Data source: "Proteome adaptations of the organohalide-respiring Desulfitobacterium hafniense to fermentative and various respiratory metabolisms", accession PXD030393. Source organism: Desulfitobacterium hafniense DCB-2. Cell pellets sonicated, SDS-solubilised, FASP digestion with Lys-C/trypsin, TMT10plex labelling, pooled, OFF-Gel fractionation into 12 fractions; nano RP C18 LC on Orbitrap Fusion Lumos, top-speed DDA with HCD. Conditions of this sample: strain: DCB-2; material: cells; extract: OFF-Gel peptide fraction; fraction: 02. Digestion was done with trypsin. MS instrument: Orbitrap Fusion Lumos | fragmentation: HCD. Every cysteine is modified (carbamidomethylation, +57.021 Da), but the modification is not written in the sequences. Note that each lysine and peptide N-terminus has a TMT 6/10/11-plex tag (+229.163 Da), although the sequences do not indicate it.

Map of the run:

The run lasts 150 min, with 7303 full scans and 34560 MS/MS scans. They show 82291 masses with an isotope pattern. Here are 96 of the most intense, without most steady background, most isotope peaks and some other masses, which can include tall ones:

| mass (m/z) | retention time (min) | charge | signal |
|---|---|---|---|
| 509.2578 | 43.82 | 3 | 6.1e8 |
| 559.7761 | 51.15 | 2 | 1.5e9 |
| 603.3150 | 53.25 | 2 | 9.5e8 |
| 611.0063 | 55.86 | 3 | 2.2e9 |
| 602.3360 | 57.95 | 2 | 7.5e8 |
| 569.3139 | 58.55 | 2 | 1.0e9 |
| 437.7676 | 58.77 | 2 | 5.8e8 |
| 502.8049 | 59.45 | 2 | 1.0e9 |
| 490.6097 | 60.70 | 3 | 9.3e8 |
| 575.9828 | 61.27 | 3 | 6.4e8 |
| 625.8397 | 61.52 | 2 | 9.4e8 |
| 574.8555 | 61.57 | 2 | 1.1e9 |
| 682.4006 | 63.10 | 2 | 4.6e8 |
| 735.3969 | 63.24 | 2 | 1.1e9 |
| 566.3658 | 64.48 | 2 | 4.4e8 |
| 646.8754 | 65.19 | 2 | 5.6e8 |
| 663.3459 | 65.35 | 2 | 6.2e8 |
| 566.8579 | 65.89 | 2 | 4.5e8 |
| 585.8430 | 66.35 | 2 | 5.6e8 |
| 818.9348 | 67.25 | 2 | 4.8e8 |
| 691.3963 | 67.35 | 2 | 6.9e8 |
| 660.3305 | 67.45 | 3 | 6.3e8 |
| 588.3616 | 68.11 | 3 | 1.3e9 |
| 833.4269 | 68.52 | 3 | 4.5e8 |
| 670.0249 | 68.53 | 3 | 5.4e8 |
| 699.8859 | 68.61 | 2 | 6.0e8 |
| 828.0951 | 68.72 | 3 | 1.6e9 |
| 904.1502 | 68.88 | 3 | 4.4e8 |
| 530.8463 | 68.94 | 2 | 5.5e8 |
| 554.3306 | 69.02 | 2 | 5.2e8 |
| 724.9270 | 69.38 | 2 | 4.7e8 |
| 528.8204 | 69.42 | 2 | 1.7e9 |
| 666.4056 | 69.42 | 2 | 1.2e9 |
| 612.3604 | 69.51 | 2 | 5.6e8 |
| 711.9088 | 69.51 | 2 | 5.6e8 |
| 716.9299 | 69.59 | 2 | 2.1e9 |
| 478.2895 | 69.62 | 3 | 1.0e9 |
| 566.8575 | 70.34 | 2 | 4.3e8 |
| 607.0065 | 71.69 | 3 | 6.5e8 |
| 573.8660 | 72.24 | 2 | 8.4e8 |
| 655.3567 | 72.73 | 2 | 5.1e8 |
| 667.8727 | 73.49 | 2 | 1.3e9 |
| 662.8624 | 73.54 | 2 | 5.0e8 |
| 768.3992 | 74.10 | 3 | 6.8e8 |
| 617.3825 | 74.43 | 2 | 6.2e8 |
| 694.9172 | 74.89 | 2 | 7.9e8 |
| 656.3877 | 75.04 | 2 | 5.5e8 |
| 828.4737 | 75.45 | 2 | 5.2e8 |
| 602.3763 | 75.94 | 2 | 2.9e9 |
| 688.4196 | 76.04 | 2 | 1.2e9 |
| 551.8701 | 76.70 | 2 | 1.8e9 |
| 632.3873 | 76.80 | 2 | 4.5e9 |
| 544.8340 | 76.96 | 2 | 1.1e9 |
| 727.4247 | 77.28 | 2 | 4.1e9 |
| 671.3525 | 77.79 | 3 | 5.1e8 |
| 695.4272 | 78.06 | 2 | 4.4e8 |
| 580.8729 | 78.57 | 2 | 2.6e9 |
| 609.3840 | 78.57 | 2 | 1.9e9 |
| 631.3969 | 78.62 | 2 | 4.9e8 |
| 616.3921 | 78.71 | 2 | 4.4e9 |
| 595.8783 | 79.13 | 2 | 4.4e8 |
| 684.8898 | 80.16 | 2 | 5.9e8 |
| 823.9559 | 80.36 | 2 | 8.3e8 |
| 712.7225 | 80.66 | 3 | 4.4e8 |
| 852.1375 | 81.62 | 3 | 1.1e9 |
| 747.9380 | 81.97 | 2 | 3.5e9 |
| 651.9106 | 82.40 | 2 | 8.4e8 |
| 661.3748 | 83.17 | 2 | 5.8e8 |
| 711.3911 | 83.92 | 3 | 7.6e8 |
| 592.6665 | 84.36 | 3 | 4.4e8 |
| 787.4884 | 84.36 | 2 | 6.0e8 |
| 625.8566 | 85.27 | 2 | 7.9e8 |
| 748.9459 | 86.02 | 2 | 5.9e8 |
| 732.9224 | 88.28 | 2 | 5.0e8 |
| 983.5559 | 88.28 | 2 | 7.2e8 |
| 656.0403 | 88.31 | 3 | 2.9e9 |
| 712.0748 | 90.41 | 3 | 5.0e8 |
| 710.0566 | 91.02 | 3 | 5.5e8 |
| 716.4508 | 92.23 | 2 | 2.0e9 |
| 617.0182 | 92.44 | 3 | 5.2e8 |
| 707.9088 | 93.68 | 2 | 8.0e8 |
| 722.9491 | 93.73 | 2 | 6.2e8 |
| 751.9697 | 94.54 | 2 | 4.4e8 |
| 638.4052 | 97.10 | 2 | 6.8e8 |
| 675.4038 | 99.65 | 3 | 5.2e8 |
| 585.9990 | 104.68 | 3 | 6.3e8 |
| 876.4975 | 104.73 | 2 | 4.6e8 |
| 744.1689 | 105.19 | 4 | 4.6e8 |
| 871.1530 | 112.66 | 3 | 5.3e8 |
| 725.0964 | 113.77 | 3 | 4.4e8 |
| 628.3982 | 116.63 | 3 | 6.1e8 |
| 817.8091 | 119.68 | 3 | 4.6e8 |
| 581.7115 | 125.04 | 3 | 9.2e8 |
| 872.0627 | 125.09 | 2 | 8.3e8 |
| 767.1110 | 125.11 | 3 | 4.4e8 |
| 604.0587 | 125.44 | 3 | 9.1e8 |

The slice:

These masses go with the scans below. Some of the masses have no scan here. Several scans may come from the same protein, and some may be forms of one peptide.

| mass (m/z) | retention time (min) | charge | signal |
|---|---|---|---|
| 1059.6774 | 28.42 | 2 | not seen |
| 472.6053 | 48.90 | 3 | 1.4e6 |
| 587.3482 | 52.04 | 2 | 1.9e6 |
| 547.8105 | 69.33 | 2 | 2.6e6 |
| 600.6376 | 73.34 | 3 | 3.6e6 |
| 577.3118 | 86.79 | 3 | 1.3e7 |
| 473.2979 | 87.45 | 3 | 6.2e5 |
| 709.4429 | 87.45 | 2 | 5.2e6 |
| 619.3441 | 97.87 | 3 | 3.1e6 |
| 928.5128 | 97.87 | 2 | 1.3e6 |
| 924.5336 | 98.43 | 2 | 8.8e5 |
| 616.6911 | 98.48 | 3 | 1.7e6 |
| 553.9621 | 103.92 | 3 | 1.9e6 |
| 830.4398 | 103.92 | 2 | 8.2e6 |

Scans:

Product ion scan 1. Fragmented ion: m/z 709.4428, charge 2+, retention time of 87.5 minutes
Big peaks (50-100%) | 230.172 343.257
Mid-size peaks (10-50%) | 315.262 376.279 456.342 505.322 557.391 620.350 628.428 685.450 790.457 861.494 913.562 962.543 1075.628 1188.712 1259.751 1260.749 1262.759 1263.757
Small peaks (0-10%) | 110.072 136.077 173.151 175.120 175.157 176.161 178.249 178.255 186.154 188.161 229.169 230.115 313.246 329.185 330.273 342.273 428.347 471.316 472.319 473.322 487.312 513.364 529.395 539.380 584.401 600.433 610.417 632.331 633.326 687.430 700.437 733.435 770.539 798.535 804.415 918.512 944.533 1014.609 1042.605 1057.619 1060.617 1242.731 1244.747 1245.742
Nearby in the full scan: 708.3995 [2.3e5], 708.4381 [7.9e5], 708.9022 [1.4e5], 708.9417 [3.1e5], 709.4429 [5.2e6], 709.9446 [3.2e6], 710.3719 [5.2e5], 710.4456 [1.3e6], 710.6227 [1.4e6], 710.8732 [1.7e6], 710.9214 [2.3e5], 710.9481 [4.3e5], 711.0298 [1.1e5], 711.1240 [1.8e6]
Ranking: {"LITAGIDEK": "confident, 99%"}
Protein: Flavin reductase like domain-containing protein (Dhaf_2545, B8FV63)
Assignments: [(230.115, "internal TAG"), (230.172, "cleaved tag"), (315.262, "a1"), (343.257, "b1"), (376.279, "y1"), (428.347, "a2"), (456.342, "b2"), (487.312, "y2-H2O"), (505.322, "y2"), (529.395, "a3"), (539.380, "b3-H2O"), (557.391, "b3"), (600.433, "a4"), (610.417, "b4-H2O"), (620.350, "y3"), (628.428, "b4"), (685.450, "b5"), (700.437, "precursor-H2O(2+)"), (733.435, "y4"), (770.539, "a6"), (790.457, "y5"), (798.535, "b6"), (861.494, "y6"), (913.562, "b7"), (944.533, "y7-H2O"), (962.543, "y7"), (1014.609, "a8"), (1042.605, "b8"), (1057.619, "y8-H2O"), (1075.628, "y8")]

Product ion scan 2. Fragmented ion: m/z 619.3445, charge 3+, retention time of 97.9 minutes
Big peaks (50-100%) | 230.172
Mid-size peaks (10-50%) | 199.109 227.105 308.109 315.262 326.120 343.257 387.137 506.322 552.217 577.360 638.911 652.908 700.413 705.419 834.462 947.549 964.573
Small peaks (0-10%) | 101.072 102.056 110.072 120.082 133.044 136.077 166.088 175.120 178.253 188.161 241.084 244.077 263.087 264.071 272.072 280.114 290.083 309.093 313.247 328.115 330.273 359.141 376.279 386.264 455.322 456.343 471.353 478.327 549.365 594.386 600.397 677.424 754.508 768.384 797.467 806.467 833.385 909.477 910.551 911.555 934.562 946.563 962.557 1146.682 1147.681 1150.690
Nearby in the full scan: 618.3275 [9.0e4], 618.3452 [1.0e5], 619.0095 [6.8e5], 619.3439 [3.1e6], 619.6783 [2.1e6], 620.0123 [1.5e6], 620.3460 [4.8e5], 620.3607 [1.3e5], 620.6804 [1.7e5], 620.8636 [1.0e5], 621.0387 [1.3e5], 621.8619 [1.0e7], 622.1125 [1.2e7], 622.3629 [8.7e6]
Ranking: {"LYAQELKPECF": "confident, 99%"}
Protein: Flavin reductase like domain-containing protein (Dhaf_2545, B8FV63)
Assignments: [(101.072, "Imm-Q"), (102.056, "Imm-E"), (120.082, "Imm-F"), (133.044, "Imm-C(cam)"), (136.077, "Imm-Y"), (166.088, "y1"), (230.172, "cleaved tag"), (308.109, "y2-H2O"), (315.262, "a1"), (326.120, "y2"), (343.257, "b1"), (387.137, "internal PEC"), (478.327, "a2"), (506.322, "b2"), (549.365, "a3"), (552.217, "y4"), (577.360, "b3"), (600.397, "internal ELK"), (652.908, "b7(2+)"), (677.424, "a4"), (705.419, "b4"), (806.467, "a5"), (834.462, "b5"), (909.477, "y5"), (947.549, "b6")]

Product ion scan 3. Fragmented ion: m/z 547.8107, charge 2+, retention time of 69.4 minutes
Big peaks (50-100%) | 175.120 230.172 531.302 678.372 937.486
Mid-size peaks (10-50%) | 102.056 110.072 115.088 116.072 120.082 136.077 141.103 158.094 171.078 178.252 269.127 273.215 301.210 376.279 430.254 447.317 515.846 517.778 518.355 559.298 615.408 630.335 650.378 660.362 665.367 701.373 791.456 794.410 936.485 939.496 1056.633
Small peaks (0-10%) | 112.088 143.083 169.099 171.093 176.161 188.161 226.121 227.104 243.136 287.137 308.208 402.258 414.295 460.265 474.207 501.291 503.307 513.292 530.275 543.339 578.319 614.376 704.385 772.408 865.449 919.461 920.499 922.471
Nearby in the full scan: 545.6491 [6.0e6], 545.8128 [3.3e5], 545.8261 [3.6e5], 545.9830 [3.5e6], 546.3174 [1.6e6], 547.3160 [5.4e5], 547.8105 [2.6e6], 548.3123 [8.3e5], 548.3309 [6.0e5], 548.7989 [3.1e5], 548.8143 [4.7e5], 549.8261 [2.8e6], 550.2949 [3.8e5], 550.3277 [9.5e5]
Ranking: {"AETFIER": "confident, 99%"}
Protein: Glutamate mutase, MutL (Dhaf_4402, B8FVK5)
Assignments: [(102.056, "Imm-E"), (112.088, "Imm-R-NH3"), (120.082, "Imm-F"), (158.094, "y1-NH3"), (175.120, "y1"), (230.172, "cleaved tag"), (273.215, "a1"), (287.137, "y2-NH3"), (301.210, "b1"), (402.258, "a2"), (430.254, "b2"), (503.307, "a3"), (513.292, "b3-H2O"), (531.302, "b3"), (650.378, "a4"), (660.362, "b4-H2O"), (665.367, "y5"), (678.372, "b4"), (791.456, "b5"), (794.410, "y6"), (920.499, "b6")]

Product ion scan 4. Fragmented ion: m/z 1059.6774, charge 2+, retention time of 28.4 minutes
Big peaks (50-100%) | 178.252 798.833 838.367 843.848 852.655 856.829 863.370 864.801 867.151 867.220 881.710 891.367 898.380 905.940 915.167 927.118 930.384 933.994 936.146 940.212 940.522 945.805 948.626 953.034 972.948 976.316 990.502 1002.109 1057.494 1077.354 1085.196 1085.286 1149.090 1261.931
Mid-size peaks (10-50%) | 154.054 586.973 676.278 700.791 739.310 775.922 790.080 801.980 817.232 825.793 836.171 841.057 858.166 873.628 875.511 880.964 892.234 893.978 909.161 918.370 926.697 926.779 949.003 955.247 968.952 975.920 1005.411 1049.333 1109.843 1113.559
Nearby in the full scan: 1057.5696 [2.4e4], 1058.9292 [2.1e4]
Ranking: unknown

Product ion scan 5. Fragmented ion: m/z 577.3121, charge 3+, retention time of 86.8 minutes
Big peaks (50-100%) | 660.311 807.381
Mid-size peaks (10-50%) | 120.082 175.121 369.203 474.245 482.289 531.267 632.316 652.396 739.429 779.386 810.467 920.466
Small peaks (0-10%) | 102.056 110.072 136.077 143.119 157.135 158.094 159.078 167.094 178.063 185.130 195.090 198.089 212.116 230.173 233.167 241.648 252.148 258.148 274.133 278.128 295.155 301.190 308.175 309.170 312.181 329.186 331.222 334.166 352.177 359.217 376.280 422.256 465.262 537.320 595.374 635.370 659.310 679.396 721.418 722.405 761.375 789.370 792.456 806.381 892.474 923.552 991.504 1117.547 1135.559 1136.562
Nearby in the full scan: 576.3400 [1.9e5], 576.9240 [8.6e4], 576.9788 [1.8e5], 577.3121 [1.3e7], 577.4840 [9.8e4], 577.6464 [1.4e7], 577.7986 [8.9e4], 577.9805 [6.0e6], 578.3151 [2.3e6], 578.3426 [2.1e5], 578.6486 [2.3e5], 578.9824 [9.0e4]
Ranking: {"EDGEFLASGIIGHR": "confident, 99%"}
Protein: Ribosomal protein L11 methyltransferase (prmA, B8FUN2)
Assignments: [(102.056, "Imm-E"), (110.072, "Imm-H"), (120.082, "Imm-F"), (157.135, "internal LA-CO"), (158.094, "y1-NH3"), (159.078, "internal AS"), (167.094, "internal GH-CO"), (175.121, "y1"), (185.130, "internal LA"), (195.090, "internal GH"), (230.173, "cleaved tag"), (241.648, "y4(2+)"), (258.148, "internal SGI"), (295.155, "y2-NH3"), (308.175, "internal IGH"), (312.181, "y2"), (329.186, "internal LASG"), (331.222, "a1"), (352.177, "y3-NH3"), (359.217, "b1"), (369.203, "y3"), (465.262, "y4-NH3"), (474.245, "b2"), (482.289, "y4"), (531.267, "b3"), (595.374, "y5"), (632.316, "a4"), (635.370, "y6-NH3"), (652.396, "y6"), (660.311, "b4"), (721.418, "y7-H2O"), (722.405, "y7-NH3"), (739.429, "y7"), (779.386, "a5"), (789.370, "b5-H2O"), (792.456, "y8-H2O"), (807.381, "b5"), (810.467, "y8"), (892.474, "a6"), (920.466, "b6"), (923.552, "y9"), (991.504, "b7"), (1117.547, "b9-H2O"), (1135.559, "b9"), (1136.562, "b9 isotope")]

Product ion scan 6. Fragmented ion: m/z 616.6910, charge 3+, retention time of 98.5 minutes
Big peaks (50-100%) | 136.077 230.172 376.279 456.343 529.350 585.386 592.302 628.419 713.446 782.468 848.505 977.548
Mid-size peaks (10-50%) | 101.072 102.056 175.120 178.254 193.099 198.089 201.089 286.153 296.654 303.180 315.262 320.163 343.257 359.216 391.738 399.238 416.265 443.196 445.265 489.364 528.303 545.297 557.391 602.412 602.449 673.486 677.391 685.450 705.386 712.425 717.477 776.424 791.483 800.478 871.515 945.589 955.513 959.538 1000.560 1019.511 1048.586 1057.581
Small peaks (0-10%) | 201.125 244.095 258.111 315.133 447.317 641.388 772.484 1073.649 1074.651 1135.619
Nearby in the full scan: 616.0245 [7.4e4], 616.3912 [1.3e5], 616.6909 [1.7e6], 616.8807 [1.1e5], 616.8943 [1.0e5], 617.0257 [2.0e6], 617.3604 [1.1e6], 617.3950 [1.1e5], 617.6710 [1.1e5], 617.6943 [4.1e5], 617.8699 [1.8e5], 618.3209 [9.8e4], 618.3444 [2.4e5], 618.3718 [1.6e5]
Ranking: {"ILEQSAEGYVILQR": "confident, 99%"}
Protein: Transcriptional regulator CtsR (Dhaf_0386, B8G1T0)
Assignments: [(101.072, "Imm-Q"), (102.056, "Imm-E"), (136.077, "Imm-Y"), (175.120, "y1"), (201.089, "internal AE"), (230.172, "cleaved tag"), (258.111, "internal EQ"), (286.153, "y2-NH3"), (303.180, "y2"), (315.262, "a1"), (320.163, "internal GYV"), (343.257, "b1"), (399.238, "y3-NH3"), (416.265, "y3"), (456.343, "b2"), (529.350, "y4"), (557.391, "a3"), (585.386, "b3"), (628.419, "y5"), (685.450, "a4"), (713.446, "b4"), (772.484, "a5"), (782.468, "b5-H2O"), (791.483, "y6"), (800.478, "b5"), (848.505, "y7"), (871.515, "b6"), (959.538, "y8-H2O"), (977.548, "y8"), (1000.560, "b7"), (1048.586, "y9"), (1057.581, "b8"), (1135.619, "y10")]

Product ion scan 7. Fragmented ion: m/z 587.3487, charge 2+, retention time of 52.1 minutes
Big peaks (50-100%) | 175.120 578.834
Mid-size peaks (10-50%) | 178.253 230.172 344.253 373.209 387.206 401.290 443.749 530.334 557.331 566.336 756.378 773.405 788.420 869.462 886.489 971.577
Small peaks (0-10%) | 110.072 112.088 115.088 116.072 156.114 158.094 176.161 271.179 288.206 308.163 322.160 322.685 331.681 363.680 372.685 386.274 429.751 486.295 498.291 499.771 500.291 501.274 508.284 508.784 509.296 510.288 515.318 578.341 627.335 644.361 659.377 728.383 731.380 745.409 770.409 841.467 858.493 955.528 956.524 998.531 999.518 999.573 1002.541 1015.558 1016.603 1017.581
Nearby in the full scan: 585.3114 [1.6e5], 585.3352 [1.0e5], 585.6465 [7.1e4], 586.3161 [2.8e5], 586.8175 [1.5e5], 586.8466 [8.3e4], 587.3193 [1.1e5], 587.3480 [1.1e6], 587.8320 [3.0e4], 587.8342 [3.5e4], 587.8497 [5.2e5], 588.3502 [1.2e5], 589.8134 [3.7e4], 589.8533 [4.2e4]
Ranking: {"REEEIIR": "confident, 99%"}
Protein: Transcriptional regulator CtsR (Dhaf_0386, B8G1T0)
Assignments: [(112.088, "Imm-R-NH3"), (158.094, "y1-NH3"), (175.120, "y1"), (230.172, "cleaved tag"), (271.179, "y2-NH3"), (288.206, "y2"), (386.274, "b1"), (387.206, "b4(2+)"), (401.290, "y3"), (443.749, "b5(2+)"), (498.291, "b2-NH3"), (500.291, "b6(2+)"), (515.318, "b2"), (530.334, "y4"), (578.341, "precursor-H2O(2+)"), (578.834, "precursor-NH3(2+)"), (627.335, "b3-NH3"), (644.361, "b3"), (659.377, "y5"), (745.409, "a4"), (756.378, "b4-NH3"), (770.409, "y6-H2O"), (773.405, "b4"), (788.420, "y6"), (858.493, "a5"), (869.462, "b5-NH3"), (886.489, "b5"), (971.577, "a6"), (999.573, "b6")]

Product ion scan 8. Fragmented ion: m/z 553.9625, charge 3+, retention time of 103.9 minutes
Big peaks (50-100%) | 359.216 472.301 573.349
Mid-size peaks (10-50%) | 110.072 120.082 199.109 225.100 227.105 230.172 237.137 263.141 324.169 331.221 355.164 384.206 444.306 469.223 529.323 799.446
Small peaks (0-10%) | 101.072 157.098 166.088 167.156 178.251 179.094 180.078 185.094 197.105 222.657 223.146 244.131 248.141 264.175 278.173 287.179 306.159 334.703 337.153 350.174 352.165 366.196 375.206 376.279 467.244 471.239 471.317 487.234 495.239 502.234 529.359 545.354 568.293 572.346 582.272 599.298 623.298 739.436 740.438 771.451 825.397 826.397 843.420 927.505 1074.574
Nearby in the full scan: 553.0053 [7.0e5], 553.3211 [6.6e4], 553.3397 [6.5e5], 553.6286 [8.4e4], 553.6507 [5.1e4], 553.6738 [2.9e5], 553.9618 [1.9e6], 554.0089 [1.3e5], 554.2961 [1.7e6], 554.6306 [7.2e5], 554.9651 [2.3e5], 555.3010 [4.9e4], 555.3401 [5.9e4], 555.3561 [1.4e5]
Ranking: {"EITPEQFVHSPF": "confident, 99%"}
Protein: Flavin reductase like domain-containing protein (Dhaf_2545, B8FV63)
Assignments: [(101.072, "Imm-Q"), (110.072, "Imm-H"), (120.082, "Imm-F"), (157.098, "internal SP-CO"), (166.088, "y1"), (185.094, "internal SP"), (197.105, "internal HS-CO"), (199.109, "internal TP"), (225.100, "internal HS"), (227.105, "internal PE"), (230.172, "cleaved tag"), (237.137, "internal VH"), (263.141, "y2"), (306.159, "internal VHS-H2O"), (324.169, "internal VHS"), (331.221, "a1"), (337.153, "internal PEQ-H2O"), (350.174, "y3"), (355.164, "internal PEQ"), (359.216, "b1"), (375.206, "internal QFV"), (384.206, "internal FVH"), (444.306, "a2"), (469.223, "y4-H2O"), (471.239, "internal FVHS"), (472.301, "b2"), (487.234, "y4"), (502.234, "internal PEQF"), (545.354, "a3"), (568.293, "y5-H2O"), (573.349, "b3"), (771.451, "a5"), (799.446, "b5"), (843.420, "y7-H2O"), (927.505, "b6"), (1074.574, "b7")]

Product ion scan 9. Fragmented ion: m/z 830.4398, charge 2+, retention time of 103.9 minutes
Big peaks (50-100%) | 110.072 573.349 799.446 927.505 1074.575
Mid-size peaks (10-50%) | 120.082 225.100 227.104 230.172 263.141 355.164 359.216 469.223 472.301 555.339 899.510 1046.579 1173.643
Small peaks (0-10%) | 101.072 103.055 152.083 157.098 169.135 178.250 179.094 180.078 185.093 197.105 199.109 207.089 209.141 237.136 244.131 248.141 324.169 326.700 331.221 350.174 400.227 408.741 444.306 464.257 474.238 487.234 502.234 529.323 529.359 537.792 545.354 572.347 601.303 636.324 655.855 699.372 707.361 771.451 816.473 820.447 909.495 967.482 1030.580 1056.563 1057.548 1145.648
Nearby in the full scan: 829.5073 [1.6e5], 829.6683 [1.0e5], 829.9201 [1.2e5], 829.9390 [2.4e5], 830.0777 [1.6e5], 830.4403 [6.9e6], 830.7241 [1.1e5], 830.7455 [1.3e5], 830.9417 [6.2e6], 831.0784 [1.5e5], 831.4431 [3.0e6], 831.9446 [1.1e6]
The same neutral mass as scan 8, in a different charge state and at about the same time. Recurring here: that scan's b2, b3, b5, b6, b7, y2, y3 and y4.
Ranking: {"EITPEQFVHSPF": "confident, 99%"}
Protein: Flavin reductase like domain-containing protein (Dhaf_2545, B8FV63)
Assignments: [(101.072, "Imm-Q"), (110.072, "Imm-H"), (120.082, "Imm-F"), (157.098, "internal SP-CO"), (185.093, "internal SP"), (197.105, "internal HS-CO"), (199.109, "internal TP"), (207.089, "internal HS-H2O"), (209.141, "internal VH-CO"), (225.100, "internal HS"), (227.104, "internal PE"), (230.172, "cleaved tag"), (237.136, "internal VH"), (263.141, "y2"), (324.169, "internal VHS"), (331.221, "a1"), (350.174, "y3"), (355.164, "internal PEQ"), (359.216, "b1"), (444.306, "a2"), (469.223, "y4-H2O"), (472.301, "b2"), (487.234, "y4"), (502.234, "internal PEQF"), (545.354, "a3"), (555.339, "b3-H2O"), (573.349, "b3"), (601.303, "internal PEQFV"), (655.855, "b9(2+)"), (699.372, "b10(2+)"), (771.451, "a5"), (799.446, "b5"), (899.510, "a6"), (909.495, "b6-H2O"), (927.505, "b6"), (1046.579, "a7"), (1056.563, "b7-H2O"), (1057.548, "b7-NH3"), (1074.575, "b7"), (1145.648, "a8"), (1173.643, "b8")]

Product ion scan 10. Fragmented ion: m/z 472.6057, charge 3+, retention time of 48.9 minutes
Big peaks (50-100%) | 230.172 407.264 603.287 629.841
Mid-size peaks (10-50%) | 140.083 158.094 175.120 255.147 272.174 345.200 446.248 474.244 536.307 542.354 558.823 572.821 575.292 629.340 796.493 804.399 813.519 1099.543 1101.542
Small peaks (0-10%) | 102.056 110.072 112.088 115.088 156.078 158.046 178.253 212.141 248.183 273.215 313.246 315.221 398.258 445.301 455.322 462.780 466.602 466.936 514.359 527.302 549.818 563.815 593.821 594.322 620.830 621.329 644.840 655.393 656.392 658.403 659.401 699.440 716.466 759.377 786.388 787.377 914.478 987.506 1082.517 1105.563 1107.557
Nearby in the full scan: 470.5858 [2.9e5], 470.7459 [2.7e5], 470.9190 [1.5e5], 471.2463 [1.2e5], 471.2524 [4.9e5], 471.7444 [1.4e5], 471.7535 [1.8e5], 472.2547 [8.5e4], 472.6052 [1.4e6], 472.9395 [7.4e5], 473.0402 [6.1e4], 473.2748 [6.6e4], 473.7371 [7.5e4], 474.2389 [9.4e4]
Ranking: {"DEEPSKPR": "confident, 99%"}
Protein: Stage 0 sporulation protein A homolog (Dhaf_1561, B8FP86)
Assignments: [(102.056, "Imm-E"), (112.088, "Imm-R-NH3"), (158.094, "y1-NH3"), (175.120, "y1"), (230.172, "cleaved tag"), (255.147, "y2-NH3"), (272.174, "y2"), (315.221, "y3(2+)"), (345.200, "b1"), (398.258, "y5-H2O(2+)"), (407.264, "y5(2+)"), (445.301, "internal SK"), (446.248, "a2"), (455.322, "internal KP"), (462.780, "y6-H2O(2+)"), (466.602, "precursor-H2O(3+)"), (474.244, "b2"), (527.302, "y7-H2O(2+)"), (536.307, "y7(2+)"), (542.354, "internal PSK"), (563.815, "b6-H2O(2+)"), (572.821, "b6(2+)"), (575.292, "a3"), (603.287, "b3"), (699.440, "y4-NH3"), (716.466, "y4"), (759.377, "a5"), (787.377, "b5"), (796.493, "y5-NH3"), (813.519, "y5")]

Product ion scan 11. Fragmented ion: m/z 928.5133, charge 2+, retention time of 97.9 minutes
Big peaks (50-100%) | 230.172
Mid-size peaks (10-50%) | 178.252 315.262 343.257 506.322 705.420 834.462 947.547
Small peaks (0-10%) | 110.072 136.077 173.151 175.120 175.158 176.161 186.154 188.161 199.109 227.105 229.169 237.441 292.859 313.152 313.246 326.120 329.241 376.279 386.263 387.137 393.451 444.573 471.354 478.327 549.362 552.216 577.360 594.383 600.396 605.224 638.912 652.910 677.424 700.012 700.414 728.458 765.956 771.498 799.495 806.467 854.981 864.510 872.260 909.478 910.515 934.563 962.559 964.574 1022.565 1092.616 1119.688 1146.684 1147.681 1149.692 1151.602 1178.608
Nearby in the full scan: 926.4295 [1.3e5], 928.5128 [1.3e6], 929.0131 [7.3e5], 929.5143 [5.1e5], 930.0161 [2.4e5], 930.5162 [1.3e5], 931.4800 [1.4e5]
Same neutral mass as scan 2, in a different charge state and at about the same time. Recurring here: that scan's b3, b4, b5, b6, b7(2+), y2, y4 and y5.
Ranking: {"LYAQELKPECF": "confident, 99%"}
Protein: Flavin reductase like domain-containing protein (Dhaf_2545, B8FV63)
Assignments: [(136.077, "Imm-Y"), (230.172, "cleaved tag"), (315.262, "a1"), (326.120, "y2"), (343.257, "b1"), (387.137, "internal PEC"), (478.327, "a2"), (506.322, "b2"), (549.362, "a3"), (552.216, "y4"), (577.360, "b3"), (600.396, "internal ELK"), (652.910, "b7(2+)"), (677.424, "a4"), (705.420, "b4"), (728.458, "internal QELK"), (765.956, "b9(2+)"), (806.467, "a5"), (834.462, "b5"), (909.478, "y5"), (947.547, "b6"), (1022.565, "y6"), (1151.602, "y7")]

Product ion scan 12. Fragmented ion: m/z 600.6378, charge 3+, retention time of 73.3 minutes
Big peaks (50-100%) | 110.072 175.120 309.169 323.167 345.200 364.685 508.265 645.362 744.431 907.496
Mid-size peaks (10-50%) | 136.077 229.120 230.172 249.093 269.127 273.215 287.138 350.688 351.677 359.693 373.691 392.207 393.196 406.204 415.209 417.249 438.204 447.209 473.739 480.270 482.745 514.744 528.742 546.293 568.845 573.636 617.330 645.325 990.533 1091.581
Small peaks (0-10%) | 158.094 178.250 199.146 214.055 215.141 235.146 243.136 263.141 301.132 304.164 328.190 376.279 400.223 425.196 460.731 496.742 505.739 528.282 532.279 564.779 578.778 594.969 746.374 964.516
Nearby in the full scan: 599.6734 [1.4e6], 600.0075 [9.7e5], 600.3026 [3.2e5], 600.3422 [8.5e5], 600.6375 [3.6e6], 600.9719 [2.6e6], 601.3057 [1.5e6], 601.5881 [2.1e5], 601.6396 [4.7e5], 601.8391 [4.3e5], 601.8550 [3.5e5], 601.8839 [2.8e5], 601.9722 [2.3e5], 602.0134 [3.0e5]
Ranking: {"DYHTM[Oxidation]YVVEIER": "confident, 99%"}
Protein: Flavin reductase like domain-containing protein (Dhaf_2545, B8FV63)
Assignments: [(110.072, "Imm-H"), (136.077, "Imm-Y"), (158.094, "y1-NH3"), (175.120, "y1"), (199.146, "internal VV"), (215.141, "internal EI-CO"), (229.120, "internal VE"), (230.172, "cleaved tag"), (235.146, "internal YV-CO"), (243.136, "internal EI"), (249.093, "internal TM[Oxidation]"), (263.141, "internal YV"), (287.138, "y2-NH3"), (301.132, "internal YH"), (304.164, "y2"), (323.167, "b3(2+)"), (328.190, "internal VVE"), (345.200, "b1"), (364.685, "b4-H2O(2+)"), (373.691, "b4(2+)"), (400.223, "y3-NH3"), (417.249, "y3"), (438.204, "b5-H2O(2+)"), (447.209, "b5(2+)"), (480.270, "a2"), (508.265, "b2"), (528.282, "y4-H2O"), (528.742, "b6(2+)"), (546.293, "y4"), (617.330, "a3"), (645.325, "b3"), (645.362, "y5"), (744.431, "y6"), (746.374, "b4"), (907.496, "y7"), (990.533, "y8-CH4SO"), (1091.581, "y9-CH4SO")]

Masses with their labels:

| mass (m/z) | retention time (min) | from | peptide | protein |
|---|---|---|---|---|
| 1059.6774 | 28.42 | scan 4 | no label | - |
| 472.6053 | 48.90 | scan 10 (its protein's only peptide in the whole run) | DEEPSKPR | Stage 0 sporulation protein A homolog (B8FP86) (rests on one peptide) |
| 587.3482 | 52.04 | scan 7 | REEEIIR | Transcriptional regulator CtsR (B8G1T0) |
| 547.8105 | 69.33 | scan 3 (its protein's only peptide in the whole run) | AETFIER | Glutamate mutase, MutL (B8FVK5) (rests on one peptide) |
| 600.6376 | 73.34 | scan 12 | DYHTM[Oxidation]YVVEIER | Flavin reductase like domain-containing protein (B8FV63) |
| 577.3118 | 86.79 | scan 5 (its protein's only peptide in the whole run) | EDGEFLASGIIGHR | prmA (rests on one peptide) |
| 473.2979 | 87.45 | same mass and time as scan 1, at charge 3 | LITAGIDEK | Flavin reductase like domain-containing protein (B8FV63) |
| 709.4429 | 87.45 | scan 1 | LITAGIDEK | Flavin reductase like domain-containing protein (B8FV63) |
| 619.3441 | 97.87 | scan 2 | LYAQELKPECF | Flavin reductase like domain-containing protein (B8FV63) |
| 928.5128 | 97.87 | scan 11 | LYAQELKPECF | Flavin reductase like domain-containing protein (B8FV63) |
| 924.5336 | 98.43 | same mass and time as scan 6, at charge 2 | ILEQSAEGYVILQR | Transcriptional regulator CtsR (B8G1T0) |
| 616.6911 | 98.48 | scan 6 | ILEQSAEGYVILQR | Transcriptional regulator CtsR (B8G1T0) |
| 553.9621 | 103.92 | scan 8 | EITPEQFVHSPF | Flavin reductase like domain-containing protein (B8FV63) |
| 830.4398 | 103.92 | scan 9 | EITPEQFVHSPF | Flavin reductase like domain-containing protein (B8FV63) |

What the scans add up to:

- Scans 1, 2, 8, 9, 11 and 12: 4 peptides of Flavin reductase like domain-containing protein (Dhaf_2545, B8FV63). These scans cover residues 6-17, 26-34, 130-140 and 154-165 of its 170 residues.
- Scans 6 and 7: 2 peptides of Transcriptional regulator CtsR (Dhaf_0386, B8G1T0). These scans cover residues 15-28 and 114-120 of its 156 residues.